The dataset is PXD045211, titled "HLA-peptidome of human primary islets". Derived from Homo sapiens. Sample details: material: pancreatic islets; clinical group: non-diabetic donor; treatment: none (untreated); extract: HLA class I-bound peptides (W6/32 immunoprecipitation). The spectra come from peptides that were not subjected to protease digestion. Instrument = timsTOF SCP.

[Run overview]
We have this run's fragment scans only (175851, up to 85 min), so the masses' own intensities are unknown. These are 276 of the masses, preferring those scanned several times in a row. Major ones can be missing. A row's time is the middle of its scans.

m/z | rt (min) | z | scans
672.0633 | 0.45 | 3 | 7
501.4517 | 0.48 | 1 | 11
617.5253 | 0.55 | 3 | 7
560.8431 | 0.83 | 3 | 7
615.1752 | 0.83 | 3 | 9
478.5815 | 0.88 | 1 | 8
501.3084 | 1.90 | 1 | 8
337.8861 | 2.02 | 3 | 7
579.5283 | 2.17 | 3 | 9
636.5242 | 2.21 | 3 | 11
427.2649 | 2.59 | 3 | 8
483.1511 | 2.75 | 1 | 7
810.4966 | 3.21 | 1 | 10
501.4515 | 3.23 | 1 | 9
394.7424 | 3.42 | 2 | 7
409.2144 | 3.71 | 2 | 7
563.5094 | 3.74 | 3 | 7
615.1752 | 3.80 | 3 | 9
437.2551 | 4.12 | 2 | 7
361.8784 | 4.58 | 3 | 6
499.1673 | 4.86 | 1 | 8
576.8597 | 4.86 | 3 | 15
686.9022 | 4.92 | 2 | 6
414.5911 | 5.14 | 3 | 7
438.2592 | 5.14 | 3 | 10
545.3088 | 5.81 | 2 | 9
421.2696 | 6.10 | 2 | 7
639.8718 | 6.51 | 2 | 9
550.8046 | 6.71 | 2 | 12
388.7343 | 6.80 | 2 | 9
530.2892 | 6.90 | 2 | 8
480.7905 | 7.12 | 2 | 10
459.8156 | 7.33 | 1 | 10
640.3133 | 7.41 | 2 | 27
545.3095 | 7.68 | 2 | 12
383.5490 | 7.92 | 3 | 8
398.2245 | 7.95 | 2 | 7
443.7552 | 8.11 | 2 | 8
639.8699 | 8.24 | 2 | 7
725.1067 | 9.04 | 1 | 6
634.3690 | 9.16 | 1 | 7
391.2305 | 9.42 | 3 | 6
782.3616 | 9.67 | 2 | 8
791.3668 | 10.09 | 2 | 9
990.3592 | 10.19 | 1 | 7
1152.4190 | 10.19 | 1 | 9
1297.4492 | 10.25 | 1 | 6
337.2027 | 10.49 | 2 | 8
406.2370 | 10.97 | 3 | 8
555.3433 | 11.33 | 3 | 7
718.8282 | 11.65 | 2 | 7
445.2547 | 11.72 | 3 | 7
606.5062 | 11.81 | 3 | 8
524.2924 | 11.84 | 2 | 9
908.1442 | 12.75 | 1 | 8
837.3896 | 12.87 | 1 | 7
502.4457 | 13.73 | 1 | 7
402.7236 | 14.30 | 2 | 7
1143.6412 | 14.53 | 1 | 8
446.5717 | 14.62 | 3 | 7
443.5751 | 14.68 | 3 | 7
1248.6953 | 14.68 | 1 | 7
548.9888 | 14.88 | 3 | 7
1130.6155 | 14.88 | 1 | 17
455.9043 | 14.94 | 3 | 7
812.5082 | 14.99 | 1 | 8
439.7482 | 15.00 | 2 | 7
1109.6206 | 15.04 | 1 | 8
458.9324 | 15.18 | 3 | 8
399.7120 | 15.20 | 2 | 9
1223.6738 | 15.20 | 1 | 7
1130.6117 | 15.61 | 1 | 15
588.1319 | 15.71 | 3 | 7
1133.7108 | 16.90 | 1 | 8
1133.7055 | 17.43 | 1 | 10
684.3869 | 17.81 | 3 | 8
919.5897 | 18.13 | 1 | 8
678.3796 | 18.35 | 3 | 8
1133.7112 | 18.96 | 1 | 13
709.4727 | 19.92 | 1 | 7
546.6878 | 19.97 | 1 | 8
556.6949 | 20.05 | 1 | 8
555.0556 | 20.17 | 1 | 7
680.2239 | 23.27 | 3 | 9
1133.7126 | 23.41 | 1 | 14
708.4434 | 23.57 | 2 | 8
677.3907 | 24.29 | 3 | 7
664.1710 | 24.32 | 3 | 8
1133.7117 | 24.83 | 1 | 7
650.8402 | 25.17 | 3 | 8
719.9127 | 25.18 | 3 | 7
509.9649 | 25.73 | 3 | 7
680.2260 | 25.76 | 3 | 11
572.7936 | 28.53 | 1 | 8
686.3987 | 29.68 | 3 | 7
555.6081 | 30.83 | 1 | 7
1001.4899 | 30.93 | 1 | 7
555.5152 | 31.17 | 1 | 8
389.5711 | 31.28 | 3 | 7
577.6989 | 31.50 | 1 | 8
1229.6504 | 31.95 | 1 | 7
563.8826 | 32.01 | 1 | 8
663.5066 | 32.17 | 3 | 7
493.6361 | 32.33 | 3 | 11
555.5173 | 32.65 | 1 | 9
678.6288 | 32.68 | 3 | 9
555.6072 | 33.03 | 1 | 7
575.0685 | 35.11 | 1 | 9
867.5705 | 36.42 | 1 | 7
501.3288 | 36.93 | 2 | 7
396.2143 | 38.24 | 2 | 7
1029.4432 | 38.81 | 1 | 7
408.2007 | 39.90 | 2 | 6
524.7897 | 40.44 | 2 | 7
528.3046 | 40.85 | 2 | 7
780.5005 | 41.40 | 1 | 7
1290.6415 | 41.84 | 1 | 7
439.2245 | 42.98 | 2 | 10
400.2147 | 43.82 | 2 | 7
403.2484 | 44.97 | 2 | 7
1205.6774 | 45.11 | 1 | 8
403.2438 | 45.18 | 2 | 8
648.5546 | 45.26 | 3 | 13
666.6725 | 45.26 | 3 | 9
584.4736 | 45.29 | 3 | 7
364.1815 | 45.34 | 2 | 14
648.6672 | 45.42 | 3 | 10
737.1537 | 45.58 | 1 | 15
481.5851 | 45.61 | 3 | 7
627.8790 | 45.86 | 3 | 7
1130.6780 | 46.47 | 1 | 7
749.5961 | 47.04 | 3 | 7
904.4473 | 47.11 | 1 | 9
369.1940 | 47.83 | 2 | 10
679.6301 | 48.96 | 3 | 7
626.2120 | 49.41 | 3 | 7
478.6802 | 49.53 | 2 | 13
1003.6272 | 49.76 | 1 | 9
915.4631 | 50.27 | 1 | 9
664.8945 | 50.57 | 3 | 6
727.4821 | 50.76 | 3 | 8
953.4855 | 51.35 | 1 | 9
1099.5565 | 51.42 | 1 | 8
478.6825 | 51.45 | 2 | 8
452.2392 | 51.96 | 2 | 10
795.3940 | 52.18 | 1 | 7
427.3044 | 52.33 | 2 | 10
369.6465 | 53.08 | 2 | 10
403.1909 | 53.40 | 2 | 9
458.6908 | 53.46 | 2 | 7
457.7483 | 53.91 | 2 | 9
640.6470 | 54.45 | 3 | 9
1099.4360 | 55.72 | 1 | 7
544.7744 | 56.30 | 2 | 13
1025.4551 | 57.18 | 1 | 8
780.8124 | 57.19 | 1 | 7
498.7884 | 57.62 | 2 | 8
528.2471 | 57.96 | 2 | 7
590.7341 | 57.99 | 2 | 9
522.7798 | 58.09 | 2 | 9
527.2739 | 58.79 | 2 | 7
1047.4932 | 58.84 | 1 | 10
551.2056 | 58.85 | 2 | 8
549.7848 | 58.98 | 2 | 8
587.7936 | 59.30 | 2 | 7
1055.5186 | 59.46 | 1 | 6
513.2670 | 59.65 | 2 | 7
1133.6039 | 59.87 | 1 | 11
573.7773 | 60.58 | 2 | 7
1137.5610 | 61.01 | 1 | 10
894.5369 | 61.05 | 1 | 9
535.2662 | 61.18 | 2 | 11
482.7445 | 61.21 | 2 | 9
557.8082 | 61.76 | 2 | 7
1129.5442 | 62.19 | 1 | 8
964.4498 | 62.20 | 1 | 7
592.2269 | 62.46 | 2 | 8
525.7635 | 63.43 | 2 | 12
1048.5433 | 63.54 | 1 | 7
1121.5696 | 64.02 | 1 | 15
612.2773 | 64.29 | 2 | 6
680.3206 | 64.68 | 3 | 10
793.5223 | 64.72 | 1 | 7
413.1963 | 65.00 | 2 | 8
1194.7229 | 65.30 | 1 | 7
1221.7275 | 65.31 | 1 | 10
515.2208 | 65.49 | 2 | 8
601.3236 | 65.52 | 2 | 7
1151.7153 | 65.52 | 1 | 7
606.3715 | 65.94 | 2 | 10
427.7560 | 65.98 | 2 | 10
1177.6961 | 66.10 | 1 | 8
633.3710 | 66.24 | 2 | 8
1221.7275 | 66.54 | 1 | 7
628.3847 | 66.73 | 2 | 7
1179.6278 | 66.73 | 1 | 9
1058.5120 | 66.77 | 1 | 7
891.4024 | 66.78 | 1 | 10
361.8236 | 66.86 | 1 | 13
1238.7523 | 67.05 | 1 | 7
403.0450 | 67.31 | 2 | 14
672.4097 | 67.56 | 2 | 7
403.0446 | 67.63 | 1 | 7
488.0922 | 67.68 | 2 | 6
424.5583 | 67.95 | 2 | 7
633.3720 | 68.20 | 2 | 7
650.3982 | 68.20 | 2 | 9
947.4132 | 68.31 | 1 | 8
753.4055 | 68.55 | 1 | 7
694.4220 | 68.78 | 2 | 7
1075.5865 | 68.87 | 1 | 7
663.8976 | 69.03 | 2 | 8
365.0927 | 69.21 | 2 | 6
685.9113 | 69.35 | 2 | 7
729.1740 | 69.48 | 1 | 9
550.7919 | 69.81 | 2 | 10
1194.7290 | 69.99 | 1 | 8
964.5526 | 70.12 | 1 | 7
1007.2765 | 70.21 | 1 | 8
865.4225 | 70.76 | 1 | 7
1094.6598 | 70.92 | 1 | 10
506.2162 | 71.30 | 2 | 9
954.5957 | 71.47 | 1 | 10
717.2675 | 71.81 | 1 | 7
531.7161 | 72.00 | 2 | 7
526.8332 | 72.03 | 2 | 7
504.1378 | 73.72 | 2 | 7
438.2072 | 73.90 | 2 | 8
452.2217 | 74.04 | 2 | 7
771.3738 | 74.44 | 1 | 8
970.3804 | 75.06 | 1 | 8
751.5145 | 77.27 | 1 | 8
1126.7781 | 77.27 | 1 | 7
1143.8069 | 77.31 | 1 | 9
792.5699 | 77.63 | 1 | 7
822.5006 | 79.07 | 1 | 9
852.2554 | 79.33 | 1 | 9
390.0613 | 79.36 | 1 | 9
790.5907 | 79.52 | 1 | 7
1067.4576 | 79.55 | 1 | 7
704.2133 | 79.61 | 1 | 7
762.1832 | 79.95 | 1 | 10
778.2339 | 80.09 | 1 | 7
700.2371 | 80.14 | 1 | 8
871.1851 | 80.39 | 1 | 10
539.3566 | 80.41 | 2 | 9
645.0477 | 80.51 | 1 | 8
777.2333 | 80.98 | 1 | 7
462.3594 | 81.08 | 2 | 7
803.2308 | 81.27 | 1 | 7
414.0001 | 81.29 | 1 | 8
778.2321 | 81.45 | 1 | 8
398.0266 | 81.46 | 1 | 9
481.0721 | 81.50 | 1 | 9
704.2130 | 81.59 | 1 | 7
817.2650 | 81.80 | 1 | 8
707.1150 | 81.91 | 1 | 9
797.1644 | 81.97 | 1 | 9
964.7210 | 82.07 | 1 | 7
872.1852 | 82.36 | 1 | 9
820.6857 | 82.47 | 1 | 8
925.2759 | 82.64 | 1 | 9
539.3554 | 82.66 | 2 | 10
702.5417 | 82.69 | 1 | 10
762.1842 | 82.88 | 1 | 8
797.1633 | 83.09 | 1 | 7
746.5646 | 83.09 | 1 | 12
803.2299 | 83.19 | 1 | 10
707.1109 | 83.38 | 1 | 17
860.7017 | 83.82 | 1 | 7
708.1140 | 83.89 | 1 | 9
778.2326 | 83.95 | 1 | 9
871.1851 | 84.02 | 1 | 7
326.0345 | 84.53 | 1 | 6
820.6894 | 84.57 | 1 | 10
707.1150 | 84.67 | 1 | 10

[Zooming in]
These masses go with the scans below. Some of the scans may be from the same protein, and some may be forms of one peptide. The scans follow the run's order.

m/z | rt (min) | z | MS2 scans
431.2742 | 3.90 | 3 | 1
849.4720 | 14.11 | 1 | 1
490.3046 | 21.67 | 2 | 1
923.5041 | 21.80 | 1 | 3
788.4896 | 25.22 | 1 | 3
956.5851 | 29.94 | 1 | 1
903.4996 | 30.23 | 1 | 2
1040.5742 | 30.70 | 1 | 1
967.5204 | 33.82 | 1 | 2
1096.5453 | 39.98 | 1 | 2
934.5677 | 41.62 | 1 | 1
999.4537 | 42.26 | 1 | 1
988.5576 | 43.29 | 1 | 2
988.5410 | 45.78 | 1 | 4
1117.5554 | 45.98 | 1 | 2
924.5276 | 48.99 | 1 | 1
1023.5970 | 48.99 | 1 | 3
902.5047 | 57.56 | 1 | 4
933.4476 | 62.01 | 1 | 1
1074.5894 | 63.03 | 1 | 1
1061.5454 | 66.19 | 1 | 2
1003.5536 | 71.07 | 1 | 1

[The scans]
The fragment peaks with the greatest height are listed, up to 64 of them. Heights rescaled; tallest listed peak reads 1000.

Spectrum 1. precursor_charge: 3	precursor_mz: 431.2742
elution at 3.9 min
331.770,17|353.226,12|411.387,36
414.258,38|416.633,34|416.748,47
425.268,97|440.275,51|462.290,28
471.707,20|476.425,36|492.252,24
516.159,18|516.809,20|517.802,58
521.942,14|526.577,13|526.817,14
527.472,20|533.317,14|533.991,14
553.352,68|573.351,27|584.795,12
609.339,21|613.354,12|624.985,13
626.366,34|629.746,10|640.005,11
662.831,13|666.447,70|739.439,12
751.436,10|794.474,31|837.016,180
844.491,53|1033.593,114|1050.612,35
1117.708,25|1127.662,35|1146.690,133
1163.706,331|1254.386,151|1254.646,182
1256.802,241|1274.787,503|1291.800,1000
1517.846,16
Ion assignments:
mz,ion
440.275,y3 +RHK
553.352,y4 +I
666.447,y5 +I
1050.612,y8 +QQQ
1163.706,y9 +I
626.366,b5
739.439,b6 +I
573.351,b9²⁺ +IRH
1033.593,y8-NH3
1146.690,y9-NH3
353.226,b3-NH3
609.339,b5-NH3
1127.662,b9-H2O
425.268,p-H2O³⁺
1291.800,p
Sequence: KIQQQIIRHK (prob. 99%)
Source protein: Microtubule-actin cross-linking factor 1, isoforms 1/2/3/4/5 (MACF1, Q9UPN3)

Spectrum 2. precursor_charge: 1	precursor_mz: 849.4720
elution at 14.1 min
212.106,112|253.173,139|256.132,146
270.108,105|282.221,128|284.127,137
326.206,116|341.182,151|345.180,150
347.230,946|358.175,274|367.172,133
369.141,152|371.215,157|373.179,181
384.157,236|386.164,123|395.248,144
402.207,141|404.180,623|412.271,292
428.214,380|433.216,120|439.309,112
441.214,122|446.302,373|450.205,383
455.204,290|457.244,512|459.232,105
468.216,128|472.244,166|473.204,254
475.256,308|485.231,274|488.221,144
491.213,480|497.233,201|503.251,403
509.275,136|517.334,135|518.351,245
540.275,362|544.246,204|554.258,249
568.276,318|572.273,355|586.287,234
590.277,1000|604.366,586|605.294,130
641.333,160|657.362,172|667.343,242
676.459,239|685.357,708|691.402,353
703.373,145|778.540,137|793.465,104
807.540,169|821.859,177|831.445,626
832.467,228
Ion assignments:
mz,ion
347.230,y3 +SLK
446.302,y4 +V
517.334,y5 +A
604.366,y6 +S
691.402,y7 +S
404.180,b5
503.251,b6 +V
590.277,b7 +S
703.373,b8 +L
386.164,b5-H2O
485.231,b6-H2O
572.273,b7-H2O
685.357,b8-H2O
475.256,a6
831.445,p-H2O
832.467,p-NH3
345.180,SSAV internal
Sequence: GTSSAVSLK (prob. 99%)
Source protein: SUN domain-containing protein 1 (SUN1, O94901)

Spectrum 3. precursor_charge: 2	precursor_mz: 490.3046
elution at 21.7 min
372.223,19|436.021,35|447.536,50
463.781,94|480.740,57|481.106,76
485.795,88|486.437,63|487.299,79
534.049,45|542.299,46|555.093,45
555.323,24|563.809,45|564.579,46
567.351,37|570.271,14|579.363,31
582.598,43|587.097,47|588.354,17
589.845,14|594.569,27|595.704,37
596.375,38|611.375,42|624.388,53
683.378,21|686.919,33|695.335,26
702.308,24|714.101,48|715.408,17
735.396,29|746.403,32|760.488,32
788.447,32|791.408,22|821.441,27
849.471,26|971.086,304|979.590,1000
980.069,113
Ion assignments: no assignments
Sequence: no peptide assigned

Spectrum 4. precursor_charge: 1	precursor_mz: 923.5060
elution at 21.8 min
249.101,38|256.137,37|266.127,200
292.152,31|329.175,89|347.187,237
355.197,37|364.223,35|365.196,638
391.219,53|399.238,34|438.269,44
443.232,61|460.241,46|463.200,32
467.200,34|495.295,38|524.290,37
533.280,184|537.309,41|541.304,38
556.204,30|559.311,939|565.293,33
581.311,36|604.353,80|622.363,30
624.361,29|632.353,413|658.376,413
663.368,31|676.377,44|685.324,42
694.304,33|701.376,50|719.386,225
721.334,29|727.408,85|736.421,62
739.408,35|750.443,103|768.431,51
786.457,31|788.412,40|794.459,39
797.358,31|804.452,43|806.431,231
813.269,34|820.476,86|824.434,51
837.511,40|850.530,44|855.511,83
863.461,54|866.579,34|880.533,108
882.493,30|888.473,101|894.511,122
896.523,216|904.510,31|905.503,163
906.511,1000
Ion assignments:
mz,ion
292.152,y3 +SSV
391.219,y4 +V
559.311,y6 +PA
658.376,y7 +V
786.457,y8 +Q
266.127,b2 +HQ
365.196,b3 +V
533.280,b5 +PA
632.353,b6 +V
719.386,b7 +S
806.431,b8 +S
541.304,y6-H2O
768.431,y8-H2O
701.376,b7-H2O
788.412,b8-H2O
604.353,a6
905.503,p-H2O
355.197,PAVS internal
Sequence: HQVPAVSSV (prob. 99%)
Source protein: Bromodomain-containing protein 2 (BRD2, P25440)

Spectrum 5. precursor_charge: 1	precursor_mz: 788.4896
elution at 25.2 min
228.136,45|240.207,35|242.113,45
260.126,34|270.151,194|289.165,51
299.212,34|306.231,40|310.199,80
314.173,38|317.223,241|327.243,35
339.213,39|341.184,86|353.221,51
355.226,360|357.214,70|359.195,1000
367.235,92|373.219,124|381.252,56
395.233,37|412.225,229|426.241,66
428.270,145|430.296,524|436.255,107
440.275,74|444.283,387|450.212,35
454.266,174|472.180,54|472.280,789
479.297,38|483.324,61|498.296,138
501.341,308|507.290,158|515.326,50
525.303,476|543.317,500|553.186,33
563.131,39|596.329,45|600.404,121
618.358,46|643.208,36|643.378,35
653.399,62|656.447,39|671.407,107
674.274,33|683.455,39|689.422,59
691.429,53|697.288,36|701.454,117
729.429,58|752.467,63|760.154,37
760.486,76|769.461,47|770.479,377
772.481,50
Ion assignments:
mz,ion
317.223,y3 +AKV
430.296,y4 +L
501.341,y5 +A
600.404,y6 +V
701.454,y7 +T
359.195,b4
472.280,b5 +L
543.317,b6 +A
671.407,b7 +K
299.212,y3-H2O
683.455,y7-H2O
341.184,b4-H2O
454.266,b5-H2O
525.303,b6-H2O
653.399,b7-H2O
444.283,a5
515.326,a6
770.479,p-H2O
Sequence: STVALAKV (prob. 99%)
Source protein: Protein LSM14 homolog B (LSM14B, Q9BX40) (or a close relative)

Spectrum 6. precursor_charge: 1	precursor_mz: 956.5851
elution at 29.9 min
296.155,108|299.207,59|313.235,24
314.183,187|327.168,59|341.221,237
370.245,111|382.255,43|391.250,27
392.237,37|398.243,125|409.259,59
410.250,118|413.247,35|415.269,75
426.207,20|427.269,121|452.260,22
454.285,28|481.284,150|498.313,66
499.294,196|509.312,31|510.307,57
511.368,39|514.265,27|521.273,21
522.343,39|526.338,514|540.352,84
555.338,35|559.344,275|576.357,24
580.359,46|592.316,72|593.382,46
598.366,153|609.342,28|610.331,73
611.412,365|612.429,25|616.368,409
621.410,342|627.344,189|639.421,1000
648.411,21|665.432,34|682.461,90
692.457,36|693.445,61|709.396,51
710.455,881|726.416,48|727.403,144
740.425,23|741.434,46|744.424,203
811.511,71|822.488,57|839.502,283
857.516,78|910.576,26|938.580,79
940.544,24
Ion assignments:
mz,ion
559.344,y5
616.368,y6 +G
744.424,y7 +Q
857.516,y8 +L
341.221,b3 +VLQ
398.243,b4 +G
526.338,b5 +K
639.421,b6 +L
710.455,b7 +A
839.502,b8 +E
413.247,y4-H2O
598.366,y6-H2O
726.416,y7-H2O
727.403,y7-NH3
509.312,b5-NH3
621.410,b6-H2O
692.457,b7-H2O
693.445,b7-NH3
822.488,b8-NH3
370.245,a4
682.461,a7
811.511,a8
938.580,p-H2O
299.207,GKL internal
314.183,QGK internal
427.269,LQGK internal
Sequence: VLQGKLAEV (prob. 99%)
Source protein: Microtubule-actin cross-linking factor 1, isoforms 1/2/3/4/5 (MACF1, Q9UPN3)

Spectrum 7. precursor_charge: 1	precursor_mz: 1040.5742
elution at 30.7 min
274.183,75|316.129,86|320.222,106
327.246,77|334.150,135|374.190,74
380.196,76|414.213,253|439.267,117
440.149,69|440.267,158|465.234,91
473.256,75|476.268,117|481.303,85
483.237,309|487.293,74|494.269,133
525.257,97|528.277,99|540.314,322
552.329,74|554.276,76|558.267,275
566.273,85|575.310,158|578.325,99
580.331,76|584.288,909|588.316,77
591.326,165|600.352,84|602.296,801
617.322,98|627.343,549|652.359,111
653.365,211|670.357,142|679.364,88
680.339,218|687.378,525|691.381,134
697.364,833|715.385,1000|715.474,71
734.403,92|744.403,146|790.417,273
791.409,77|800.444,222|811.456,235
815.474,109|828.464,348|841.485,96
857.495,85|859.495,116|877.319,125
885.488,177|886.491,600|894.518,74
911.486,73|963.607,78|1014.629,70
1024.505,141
Ion assignments:
mz,ion
439.267,y4
540.314,y5 +T
627.343,y6 +S
790.417,y7 +Y
414.213,b3 +HLY
602.296,b5 +ST
715.385,b6 +I
828.464,b7 +L
885.488,b8 +G
483.237,b4-H2O
584.288,b5-H2O
697.364,b6-H2O
687.378,a6
857.495,a8
465.234,LYST internal
791.409,y7 13C
Sequence: HLYSTILGH (prob. 99%)
Source protein: Transmembrane protein 248 (TMEM248, Q9NWD8)

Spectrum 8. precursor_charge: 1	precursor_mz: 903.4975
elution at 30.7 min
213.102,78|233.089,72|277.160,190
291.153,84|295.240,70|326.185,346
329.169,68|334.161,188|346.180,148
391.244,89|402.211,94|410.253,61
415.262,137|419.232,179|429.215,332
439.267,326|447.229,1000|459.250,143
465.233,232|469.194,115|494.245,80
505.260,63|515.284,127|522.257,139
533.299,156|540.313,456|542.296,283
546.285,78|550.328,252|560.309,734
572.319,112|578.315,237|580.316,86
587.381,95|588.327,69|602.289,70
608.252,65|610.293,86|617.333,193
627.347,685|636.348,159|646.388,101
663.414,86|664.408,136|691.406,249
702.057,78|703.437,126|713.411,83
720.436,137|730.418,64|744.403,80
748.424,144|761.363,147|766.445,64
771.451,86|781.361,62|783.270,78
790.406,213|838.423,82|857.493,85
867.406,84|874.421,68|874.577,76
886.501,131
Compared with scan 7, this peptide measures about 137.08 Da lighter. The peaks in common include that scan's y4, y5, y6 and y7. Moved by the same mass: scan 7's b6 to 578.315 (b5 here), b8 to 748.424 (b7 here).
Ion assignments:
mz,ion
213.102,y2 +GH
326.185,y3 +L
439.267,y4 +I
540.313,y5 +T
627.347,y6 +S
790.406,y7 +Y
277.160,b2 +LY
465.233,b4 +ST
578.315,b5 +I
691.406,b6 +L
748.424,b7 +G
447.229,b4-H2O
560.309,b5-H2O
730.418,b7-H2O
550.328,a5
663.414,a6
720.436,a7
415.262,STIL internal
Sequence: LYSTILGH (prob. 99%)
Source protein: Transmembrane protein 248 (TMEM248, Q9NWD8)

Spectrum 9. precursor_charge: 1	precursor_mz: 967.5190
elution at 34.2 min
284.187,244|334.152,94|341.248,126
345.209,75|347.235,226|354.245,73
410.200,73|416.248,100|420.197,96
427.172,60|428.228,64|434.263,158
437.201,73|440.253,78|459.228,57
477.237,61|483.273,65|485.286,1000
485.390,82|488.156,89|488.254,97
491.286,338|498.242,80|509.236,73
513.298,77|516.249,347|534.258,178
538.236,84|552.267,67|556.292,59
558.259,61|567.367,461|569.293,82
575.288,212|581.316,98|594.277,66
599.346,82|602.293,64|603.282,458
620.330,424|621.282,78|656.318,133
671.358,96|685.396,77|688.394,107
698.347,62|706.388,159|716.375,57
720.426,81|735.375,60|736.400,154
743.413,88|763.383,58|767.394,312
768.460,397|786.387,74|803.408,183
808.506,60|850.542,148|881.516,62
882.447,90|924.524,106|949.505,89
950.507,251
Ion assignments:
mz,ion
347.235,y3 +LSK
434.263,y4 +S
491.286,y5 +G
620.330,y6 +E
767.394,y7 +F
477.237,b4
534.258,b5 +G
621.282,b6 +S
416.248,y4-H2O
459.228,b4-H2O
516.249,b5-H2O
603.282,b6-H2O
716.375,b7-H2O
803.408,b8-H2O
949.505,p-H2O
Sequence: SLFEGSLSK (prob. 99%)
Source protein: G2/M phase-specific E3 ubiquitin-protein ligase (G2E3, Q7L622)

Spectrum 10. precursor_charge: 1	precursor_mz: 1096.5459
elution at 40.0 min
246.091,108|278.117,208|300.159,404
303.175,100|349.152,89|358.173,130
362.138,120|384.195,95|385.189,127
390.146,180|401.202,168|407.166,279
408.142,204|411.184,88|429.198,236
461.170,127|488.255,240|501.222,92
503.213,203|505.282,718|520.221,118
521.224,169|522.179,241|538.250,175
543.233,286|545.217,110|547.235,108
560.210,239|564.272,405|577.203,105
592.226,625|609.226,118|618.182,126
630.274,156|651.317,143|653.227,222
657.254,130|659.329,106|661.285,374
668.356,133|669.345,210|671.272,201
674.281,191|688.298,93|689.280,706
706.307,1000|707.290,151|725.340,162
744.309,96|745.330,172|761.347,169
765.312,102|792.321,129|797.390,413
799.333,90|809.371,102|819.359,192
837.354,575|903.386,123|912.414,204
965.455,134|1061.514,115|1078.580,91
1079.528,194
Ion assignments:
mz,ion
505.282,y4
668.356,y5 +Y
797.390,y6 +E
912.414,y7 +D
300.159,b3 +ALD
429.198,b4 +E
706.307,b6 +YN
837.354,b7 +M
965.455,b8 +K
488.255,y4-NH3
651.317,y5-NH3
411.184,b4-H2O
688.298,b6-H2O
689.280,b6-NH3
819.359,b7-H2O
401.202,a4
1079.528,p-NH3
246.091,NM internal
278.117,YN internal
408.142,DEY internal
521.224,LDEY internal
522.179,DEYN internal
Sequence: ALDEYNMKI (prob. 99%)
Source protein: Probable ATP-dependent RNA helicase DDX60 (DDX60, Q8IY21)

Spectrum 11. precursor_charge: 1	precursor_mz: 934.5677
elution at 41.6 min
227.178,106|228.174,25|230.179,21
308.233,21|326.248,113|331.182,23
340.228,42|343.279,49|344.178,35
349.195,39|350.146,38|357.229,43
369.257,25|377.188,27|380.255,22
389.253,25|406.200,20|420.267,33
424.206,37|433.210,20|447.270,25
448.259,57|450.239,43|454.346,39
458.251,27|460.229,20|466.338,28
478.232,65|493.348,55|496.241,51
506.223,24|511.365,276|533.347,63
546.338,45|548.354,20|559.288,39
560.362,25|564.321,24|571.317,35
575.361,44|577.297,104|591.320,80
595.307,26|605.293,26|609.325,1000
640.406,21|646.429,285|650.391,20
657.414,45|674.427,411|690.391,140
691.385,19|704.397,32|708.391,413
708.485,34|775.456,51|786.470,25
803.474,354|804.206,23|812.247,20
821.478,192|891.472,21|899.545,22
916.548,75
Ion assignments:
mz,ion
424.206,y3 +YEI
609.325,y5 +KG
708.391,y6 +V
821.478,y7 +L
227.178,b2 +LL
326.248,b3 +V
454.346,b4 +K
511.365,b5 +G
674.427,b6 +Y
803.474,b7 +E
406.200,y3-H2O
591.320,y5-H2O
690.391,y6-H2O
691.385,y6-NH3
493.348,b5-H2O
657.414,b6-NH3
786.470,b7-NH3
646.429,a6
916.548,p-H2O
228.174,VK internal
349.195,KGY internal
448.259,VKGY internal
478.232,KGYE internal
Sequence: LLVKGYEI (prob. 99%)
Source protein: Microtubule-actin cross-linking factor 1, isoforms 1/2/3/4/5 (MACF1, Q9UPN3)

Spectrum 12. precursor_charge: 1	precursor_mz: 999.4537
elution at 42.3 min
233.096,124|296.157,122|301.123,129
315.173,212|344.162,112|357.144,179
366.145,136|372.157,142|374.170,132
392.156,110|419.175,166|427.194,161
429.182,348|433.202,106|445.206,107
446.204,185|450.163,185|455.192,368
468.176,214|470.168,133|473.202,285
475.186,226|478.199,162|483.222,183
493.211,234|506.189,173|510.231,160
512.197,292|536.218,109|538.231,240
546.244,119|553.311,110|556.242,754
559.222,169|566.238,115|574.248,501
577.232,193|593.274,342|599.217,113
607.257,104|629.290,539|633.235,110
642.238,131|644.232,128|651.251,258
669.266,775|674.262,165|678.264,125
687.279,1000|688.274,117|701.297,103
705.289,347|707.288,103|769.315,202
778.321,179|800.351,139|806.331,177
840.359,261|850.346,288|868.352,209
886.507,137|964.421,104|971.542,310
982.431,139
Ion assignments:
mz,ion
800.351,y7
473.202,b5
574.248,b6 +T
705.289,b7 +M
868.352,b8 +Y
455.192,b5-H2O
556.242,b6-H2O
687.279,b7-H2O
850.346,b8-H2O
445.206,a5
840.359,a8
688.274,b7-H2O 13C
Sequence: AQDGTTMYI (prob. 98%)
Source protein: Transmembrane protein 181 (TMEM181, Q9P2C4)

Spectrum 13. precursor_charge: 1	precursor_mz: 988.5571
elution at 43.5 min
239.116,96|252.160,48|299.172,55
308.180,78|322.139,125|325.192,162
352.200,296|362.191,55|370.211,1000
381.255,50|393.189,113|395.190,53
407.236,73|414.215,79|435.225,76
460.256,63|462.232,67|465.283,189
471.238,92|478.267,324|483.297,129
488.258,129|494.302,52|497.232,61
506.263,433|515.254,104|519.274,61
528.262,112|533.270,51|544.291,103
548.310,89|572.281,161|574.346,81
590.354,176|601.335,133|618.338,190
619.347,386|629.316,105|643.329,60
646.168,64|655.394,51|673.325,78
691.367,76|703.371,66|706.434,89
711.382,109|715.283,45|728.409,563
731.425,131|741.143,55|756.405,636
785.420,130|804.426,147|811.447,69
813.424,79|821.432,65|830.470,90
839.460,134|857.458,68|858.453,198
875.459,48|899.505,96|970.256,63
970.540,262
Ion assignments:
mz,ion
370.211,y3 +HTI
483.297,y4 +L
703.371,y6 +GY
804.426,y7 +T
506.263,b5
619.347,b6 +L
756.405,b7 +H
857.458,b8 +T
352.200,y3-H2O
465.283,y4-H2O
899.505,y8-H2O
325.192,b4-H2O
488.258,b5-H2O
601.335,b6-H2O
478.267,a5
728.409,a7
970.540,p-H2O
239.116,HT internal
322.139,TGY internal
414.215,YLH internal
435.225,LTGY internal
471.238,GYLH internal
Sequence: ALTGYLHTI (prob. 99%)
Source protein: FAST kinase domain-containing protein 2, mitochondrial (FASTKD2, Q9NYY8)

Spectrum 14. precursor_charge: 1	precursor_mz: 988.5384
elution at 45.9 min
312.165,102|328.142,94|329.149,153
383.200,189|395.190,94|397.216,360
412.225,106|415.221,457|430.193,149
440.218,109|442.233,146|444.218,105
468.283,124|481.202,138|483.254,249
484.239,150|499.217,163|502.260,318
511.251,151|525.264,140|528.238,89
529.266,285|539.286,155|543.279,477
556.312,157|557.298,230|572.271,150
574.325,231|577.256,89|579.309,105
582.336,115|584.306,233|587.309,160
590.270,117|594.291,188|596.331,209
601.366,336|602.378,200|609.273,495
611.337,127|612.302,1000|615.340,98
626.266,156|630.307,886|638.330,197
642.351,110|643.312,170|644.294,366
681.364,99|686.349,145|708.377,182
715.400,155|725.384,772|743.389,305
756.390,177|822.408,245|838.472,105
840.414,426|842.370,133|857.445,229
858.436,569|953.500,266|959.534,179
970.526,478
Ion assignments:
mz,ion
574.325,y5
415.221,b4
543.279,b5 +Q
630.307,b6 +S
743.389,b7 +L
857.445,b8 +N
556.312,y5-H2O
557.298,y5-NH3
686.349,y6-NH3
756.390,y7-H2O
397.216,b4-H2O
525.264,b5-H2O
612.302,b6-H2O
725.384,b7-H2O
840.414,b8-NH3
715.400,a7
970.526,p-H2O
329.149,AEQ internal
442.233,LAEQ internal
Sequence: TLAEQSLNI (prob. 99%)
Source protein: Microtubule-actin cross-linking factor 1, isoforms 1/2/3/4/5 (MACF1, Q9UPN3)

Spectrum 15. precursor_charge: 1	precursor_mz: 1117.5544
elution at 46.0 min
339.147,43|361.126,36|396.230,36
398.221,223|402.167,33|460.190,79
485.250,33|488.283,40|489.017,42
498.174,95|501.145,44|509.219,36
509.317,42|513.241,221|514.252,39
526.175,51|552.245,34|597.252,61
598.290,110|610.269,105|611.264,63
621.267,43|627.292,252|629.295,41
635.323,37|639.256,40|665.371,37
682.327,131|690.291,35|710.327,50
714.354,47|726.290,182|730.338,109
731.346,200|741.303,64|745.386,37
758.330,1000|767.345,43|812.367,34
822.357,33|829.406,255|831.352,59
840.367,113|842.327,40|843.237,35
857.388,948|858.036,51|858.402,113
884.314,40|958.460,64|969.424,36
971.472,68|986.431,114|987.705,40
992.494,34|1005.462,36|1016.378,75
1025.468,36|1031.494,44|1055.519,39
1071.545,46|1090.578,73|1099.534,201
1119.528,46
Ion assignments:
mz,ion
398.221,b3 +FLH
513.241,b4 +D
627.292,b5 +N
758.330,b6 +M
857.388,b7 +V
986.431,b8 +E
610.269,b5-NH3
741.303,b6-NH3
840.367,b7-NH3
969.424,b8-NH3
485.250,a4
730.338,a6
829.406,a7
1099.534,p-H2O
460.190,DNMV internal
498.174,HDNM internal
514.252,b4 13C
611.264,b5-NH3 13C
858.402,b7 13C
Sequence: FLHDNMVEI (prob. 99%)
Source protein: DNA ligase 3 (LIG3, P49916)

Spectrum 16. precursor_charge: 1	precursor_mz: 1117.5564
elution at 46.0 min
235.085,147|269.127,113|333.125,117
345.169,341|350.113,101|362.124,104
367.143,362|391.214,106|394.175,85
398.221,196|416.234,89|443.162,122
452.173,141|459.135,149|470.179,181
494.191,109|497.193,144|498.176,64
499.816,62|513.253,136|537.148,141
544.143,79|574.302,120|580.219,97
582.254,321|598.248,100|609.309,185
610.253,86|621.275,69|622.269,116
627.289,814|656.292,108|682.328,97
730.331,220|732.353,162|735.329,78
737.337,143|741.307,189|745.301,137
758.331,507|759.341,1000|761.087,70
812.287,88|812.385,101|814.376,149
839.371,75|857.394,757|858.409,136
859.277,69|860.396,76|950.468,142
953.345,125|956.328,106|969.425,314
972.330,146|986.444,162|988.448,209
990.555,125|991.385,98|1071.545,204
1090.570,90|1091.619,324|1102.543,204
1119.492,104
Same precursor as scan 15 and at about the same time. The peaks in common include scan 15's b3, b4, b5, b6, b7 and b8.
Ion assignments:
mz,ion
398.221,b3 +FLH
513.253,b4 +D
627.289,b5 +N
758.331,b6 +M
857.394,b7 +V
986.444,b8 +E
741.307,b6-NH3
969.425,b8-NH3
730.331,a6
367.143,HDN internal
498.176,HDNM internal
858.409,b7 13C
Sequence: FLHDNMVEI (prob. 99%)
Source protein: DNA ligase 3 (LIG3, P49916)

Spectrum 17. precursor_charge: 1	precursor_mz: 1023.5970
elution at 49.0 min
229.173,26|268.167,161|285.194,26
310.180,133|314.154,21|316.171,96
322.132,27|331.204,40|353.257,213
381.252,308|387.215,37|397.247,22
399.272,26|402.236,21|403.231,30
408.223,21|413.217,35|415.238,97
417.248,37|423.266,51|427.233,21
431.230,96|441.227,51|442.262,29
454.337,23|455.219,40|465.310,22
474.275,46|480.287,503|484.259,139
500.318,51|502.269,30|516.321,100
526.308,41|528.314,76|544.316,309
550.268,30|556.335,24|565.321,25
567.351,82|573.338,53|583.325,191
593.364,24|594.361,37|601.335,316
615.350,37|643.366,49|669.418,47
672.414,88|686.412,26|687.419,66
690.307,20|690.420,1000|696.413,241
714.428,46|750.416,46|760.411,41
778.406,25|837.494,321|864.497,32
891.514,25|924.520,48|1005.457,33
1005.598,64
Ion assignments:
mz,ion
310.180,y2 +YK
423.266,y3 +I
480.287,y4 +G
593.364,y5 +I
690.420,y6 +P
837.494,y7 +F
924.520,y8 +S
431.230,b4
544.316,b5 +I
601.335,b6 +G
714.428,b7 +I
413.217,b4-H2O
526.308,b5-H2O
583.325,b6-H2O
696.413,b7-H2O
403.231,a4
516.321,a5
573.338,a6
1005.598,p-H2O
268.167,PIG internal
381.252,PIGI internal
415.238,FPIG internal
Sequence: VSFPIGIYK (prob. 99%)
Source protein: Leucine-rich repeat-containing protein 20 (LRRC20, Q8TCA0)

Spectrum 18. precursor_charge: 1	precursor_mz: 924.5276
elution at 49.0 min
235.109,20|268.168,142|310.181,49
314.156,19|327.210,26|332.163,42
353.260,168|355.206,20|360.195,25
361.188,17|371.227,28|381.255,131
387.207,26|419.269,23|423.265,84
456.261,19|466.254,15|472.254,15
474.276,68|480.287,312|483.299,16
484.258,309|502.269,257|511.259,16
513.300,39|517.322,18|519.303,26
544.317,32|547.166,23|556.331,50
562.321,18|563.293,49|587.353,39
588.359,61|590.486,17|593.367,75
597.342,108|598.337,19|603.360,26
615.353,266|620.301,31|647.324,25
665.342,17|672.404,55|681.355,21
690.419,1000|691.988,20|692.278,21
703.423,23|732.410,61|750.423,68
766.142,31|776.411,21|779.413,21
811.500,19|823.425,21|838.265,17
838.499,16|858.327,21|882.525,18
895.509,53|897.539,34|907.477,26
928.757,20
Compared with scan 17, the neutral mass is about 99.07 Da lighter. Shared peaks include scan 17's y2, y3, y4, y5 and y6. Shifted by that mass: that scan's b4 to 332.163 (b3 here), b6 to 502.269 (b5 here), b7 to 615.353 (b6 here).
Ion assignments:
mz,ion
310.181,y2 +YK
423.265,y3 +I
480.287,y4 +G
593.367,y5 +I
690.419,y6 +P
235.109,b2 +SF
332.163,b3 +P
502.269,b5 +IG
615.353,b6 +I
484.258,b5-H2O
597.342,b6-H2O
474.276,a5
587.353,a6
907.477,p-NH3
268.168,PIG internal
381.255,PIGI internal
544.317,PIGIY internal
598.337,b6-H2O 13C
Sequence: SFPIGIYK (prob. 99%)
Source protein: Leucine-rich repeat-containing protein 20 (LRRC20, Q8TCA0)

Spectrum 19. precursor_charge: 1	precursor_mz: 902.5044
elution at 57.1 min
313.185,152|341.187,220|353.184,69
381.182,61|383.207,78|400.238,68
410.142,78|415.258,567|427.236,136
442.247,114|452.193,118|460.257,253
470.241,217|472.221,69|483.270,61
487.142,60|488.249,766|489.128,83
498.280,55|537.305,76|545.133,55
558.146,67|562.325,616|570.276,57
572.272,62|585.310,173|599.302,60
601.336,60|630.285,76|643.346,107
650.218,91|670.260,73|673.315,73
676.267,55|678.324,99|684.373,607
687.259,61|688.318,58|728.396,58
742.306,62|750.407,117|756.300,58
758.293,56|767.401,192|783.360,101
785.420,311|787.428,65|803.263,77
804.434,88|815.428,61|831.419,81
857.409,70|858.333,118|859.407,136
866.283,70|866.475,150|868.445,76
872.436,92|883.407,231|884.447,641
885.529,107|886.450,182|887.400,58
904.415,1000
Ion assignments:
mz,ion
415.258,y4
562.325,y5 +F
341.187,b4
488.249,b5 +F
585.310,b6 +P
684.373,b7 +V
785.420,b8 +T
470.241,b5-H2O
767.401,b8-H2O
313.185,a4
460.257,a5
498.280,PGVFP internal
Sequence: SPGVFPVTV (prob. 99%)
Source protein: Transmembrane protein 248 (TMEM248, Q9NWD8)

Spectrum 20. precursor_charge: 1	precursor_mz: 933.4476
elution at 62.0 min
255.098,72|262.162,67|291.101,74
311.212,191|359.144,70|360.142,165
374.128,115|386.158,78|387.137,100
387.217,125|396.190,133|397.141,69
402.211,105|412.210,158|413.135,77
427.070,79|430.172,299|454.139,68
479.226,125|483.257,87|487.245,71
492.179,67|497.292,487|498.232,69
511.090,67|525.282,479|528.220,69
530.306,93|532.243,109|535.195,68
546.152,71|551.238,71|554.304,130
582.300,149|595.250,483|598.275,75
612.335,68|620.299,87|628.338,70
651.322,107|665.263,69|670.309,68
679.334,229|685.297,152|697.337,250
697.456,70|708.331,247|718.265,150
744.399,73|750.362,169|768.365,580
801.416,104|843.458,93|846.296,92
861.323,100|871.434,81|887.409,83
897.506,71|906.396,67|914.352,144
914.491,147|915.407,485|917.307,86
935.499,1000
Ion assignments:
mz,ion
595.250,y5
708.331,y6 +L
525.282,b5
582.300,b6 +G
697.337,b7 +D
768.365,b8 +A
750.362,b8-H2O
497.292,a5
554.304,a6
430.172,WGDA internal
Sequence: GPALWGDAF (prob. 99%)
Source protein: Protein NipSnap homolog 3A (NIPSNAP3A, Q9UFN0) (or a close relative)

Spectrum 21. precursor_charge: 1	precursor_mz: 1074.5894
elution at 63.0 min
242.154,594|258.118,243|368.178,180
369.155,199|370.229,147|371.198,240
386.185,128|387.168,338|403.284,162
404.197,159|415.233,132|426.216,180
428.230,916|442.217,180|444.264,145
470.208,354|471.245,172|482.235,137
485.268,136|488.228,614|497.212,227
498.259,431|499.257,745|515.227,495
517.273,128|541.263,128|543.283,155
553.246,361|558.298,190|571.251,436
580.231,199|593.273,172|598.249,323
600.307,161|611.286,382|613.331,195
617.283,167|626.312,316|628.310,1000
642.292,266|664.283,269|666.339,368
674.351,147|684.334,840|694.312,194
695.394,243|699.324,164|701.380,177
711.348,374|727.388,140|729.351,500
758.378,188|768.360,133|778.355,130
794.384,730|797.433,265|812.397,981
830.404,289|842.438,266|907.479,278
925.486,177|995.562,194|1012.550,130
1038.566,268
Ion assignments:
mz,ion
242.154,b2 +IQ
428.230,b3 +W
499.257,b4 +A
628.310,b5 +E
729.351,b6 +T
830.404,b7 +T
558.298,y5-H2O
482.235,b4-NH3
611.286,b5-NH3
711.348,b6-H2O
812.397,b7-H2O
925.486,b8-H2O
600.307,a5
369.155,WAE-H2O internal
386.185,QWA internal
387.168,WAE internal
515.227,QWAE internal
Sequence: IQWAETTLI (prob. 99%)
Source protein: Microtubule-actin cross-linking factor 1, isoforms 1/2/3/4/5 (MACF1, Q9UPN3)

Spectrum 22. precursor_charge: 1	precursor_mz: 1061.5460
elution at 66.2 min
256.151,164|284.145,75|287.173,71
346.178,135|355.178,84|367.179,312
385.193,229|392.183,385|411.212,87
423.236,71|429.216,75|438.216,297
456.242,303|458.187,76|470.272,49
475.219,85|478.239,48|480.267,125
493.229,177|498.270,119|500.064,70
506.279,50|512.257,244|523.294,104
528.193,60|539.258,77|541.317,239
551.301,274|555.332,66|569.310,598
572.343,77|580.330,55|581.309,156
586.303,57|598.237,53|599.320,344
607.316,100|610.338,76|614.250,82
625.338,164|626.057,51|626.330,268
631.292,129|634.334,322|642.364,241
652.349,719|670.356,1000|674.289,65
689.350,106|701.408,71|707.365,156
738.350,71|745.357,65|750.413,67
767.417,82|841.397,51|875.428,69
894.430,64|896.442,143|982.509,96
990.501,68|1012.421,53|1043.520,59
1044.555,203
Ion assignments:
mz,ion
392.183,y3 +PEF
493.229,y4 +T
707.365,y6 +TL
990.501,y8 +PW
355.178,b3 +APW
569.310,b5 +TL
670.356,b6 +T
767.417,b7 +P
896.442,b8 +E
475.219,y4-H2O
689.350,y6-H2O
875.428,y7-H2O
438.216,b4-H2O
551.301,b5-H2O
652.349,b6-H2O
541.317,a5
642.364,a6
1043.520,p-H2O
284.145,PW internal
367.179,PWT-H2O internal
385.193,PWT internal
498.270,PWTL internal
599.320,PWTLT internal
Sequence: APWTLTPEF (prob. 99%)
Source protein: Choline-phosphate cytidylyltransferase A (PCYT1A, P49585) (or a close relative)

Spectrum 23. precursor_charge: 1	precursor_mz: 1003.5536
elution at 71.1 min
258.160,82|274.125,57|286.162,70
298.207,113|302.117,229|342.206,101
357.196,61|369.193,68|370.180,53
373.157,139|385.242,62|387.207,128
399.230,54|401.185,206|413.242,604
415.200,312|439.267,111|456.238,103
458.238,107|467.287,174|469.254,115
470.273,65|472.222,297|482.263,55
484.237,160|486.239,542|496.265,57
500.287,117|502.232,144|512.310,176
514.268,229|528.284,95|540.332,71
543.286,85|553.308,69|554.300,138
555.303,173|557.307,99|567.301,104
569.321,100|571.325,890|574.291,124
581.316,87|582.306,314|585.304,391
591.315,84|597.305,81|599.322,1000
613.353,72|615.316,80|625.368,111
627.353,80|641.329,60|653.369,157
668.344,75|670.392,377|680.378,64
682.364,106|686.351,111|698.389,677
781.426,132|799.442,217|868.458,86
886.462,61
Ion assignments:
mz,ion
591.315,y5
298.207,b3 +ALL
413.242,b4 +D
599.322,b5 +W
698.389,b6 +V
799.442,b7 +T
886.462,b8 +S
581.316,b5-H2O
680.378,b6-H2O
781.426,b7-H2O
868.458,b8-H2O
385.242,a4
571.325,a5
670.392,a6
342.206,LLD internal
369.193,WVT-H2O internal
387.207,WVT internal
401.185,DWV internal
415.200,LDW internal
502.232,DWVT internal
514.268,LDWV internal
528.284,LLDW internal
Sequence: ALLDWVTSV (prob. 99%)
Source protein: Microtubule-actin cross-linking factor 1, isoforms 1/2/3/4/5 (MACF1, Q9UPN3)

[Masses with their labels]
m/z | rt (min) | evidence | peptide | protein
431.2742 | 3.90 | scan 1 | KIQQQIIRHK | MACF1
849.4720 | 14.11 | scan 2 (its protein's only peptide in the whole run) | GTSSAVSLK | SUN1 (rests on one peptide)
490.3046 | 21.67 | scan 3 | unknown | -
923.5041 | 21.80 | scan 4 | HQVPAVSSV | BRD2
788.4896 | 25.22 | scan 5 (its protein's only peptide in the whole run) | STVALAKV | LSM14B (or a close relative) (rests on one peptide)
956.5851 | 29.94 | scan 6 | VLQGKLAEV | MACF1
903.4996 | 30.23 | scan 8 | LYSTILGH | TMEM248
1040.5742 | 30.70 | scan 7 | HLYSTILGH | TMEM248
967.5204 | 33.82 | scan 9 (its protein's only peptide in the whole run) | SLFEGSLSK | G2E3 (rests on one peptide)
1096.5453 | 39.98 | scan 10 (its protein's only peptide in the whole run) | ALDEYNMKI | DDX60 (rests on one peptide)
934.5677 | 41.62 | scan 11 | LLVKGYEI | MACF1
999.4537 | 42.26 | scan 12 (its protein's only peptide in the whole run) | AQDGTTMYI | TMEM181 (rests on one peptide)
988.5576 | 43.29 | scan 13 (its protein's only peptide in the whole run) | ALTGYLHTI | FASTKD2 (rests on one peptide)
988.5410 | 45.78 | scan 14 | TLAEQSLNI | MACF1
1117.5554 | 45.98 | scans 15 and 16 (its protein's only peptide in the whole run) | FLHDNMVEI | LIG3 (rests on one peptide)
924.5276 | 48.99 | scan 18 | SFPIGIYK | LRRC20
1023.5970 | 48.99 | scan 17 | VSFPIGIYK | LRRC20
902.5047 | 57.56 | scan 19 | SPGVFPVTV | TMEM248
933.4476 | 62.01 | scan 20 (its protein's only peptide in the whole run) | GPALWGDAF | NIPSNAP3A (or a close relative) (rests on one peptide)
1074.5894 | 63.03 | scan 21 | IQWAETTLI | MACF1
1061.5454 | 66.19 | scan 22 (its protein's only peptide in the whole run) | APWTLTPEF | PCYT1A (or a close relative) (rests on one peptide)
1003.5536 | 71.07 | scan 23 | ALLDWVTSV | MACF1

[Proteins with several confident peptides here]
- Scans 1, 6, 11, 14, 21 and 23: 6 peptides of Microtubule-actin cross-linking factor 1, isoforms 1/2/3/4/5 (MACF1, Q9UPN3). These scans cover residues 1171-1178, 3754-3762, 4190-4198, 5488-5497, 6459-6467 and 6894-6902 of its 7388 residues.
- Scans 7, 8 and 19: 3 peptides of Transmembrane protein 248 (TMEM248, Q9NWD8). These scans cover residues 135-143 and 191-199 of its 314 residues.
- Scans 17 and 18: 2 peptides of Leucine-rich repeat-containing protein 20 (LRRC20, Q8TCA0). These scans cover residues 35-43 of its 184 residues.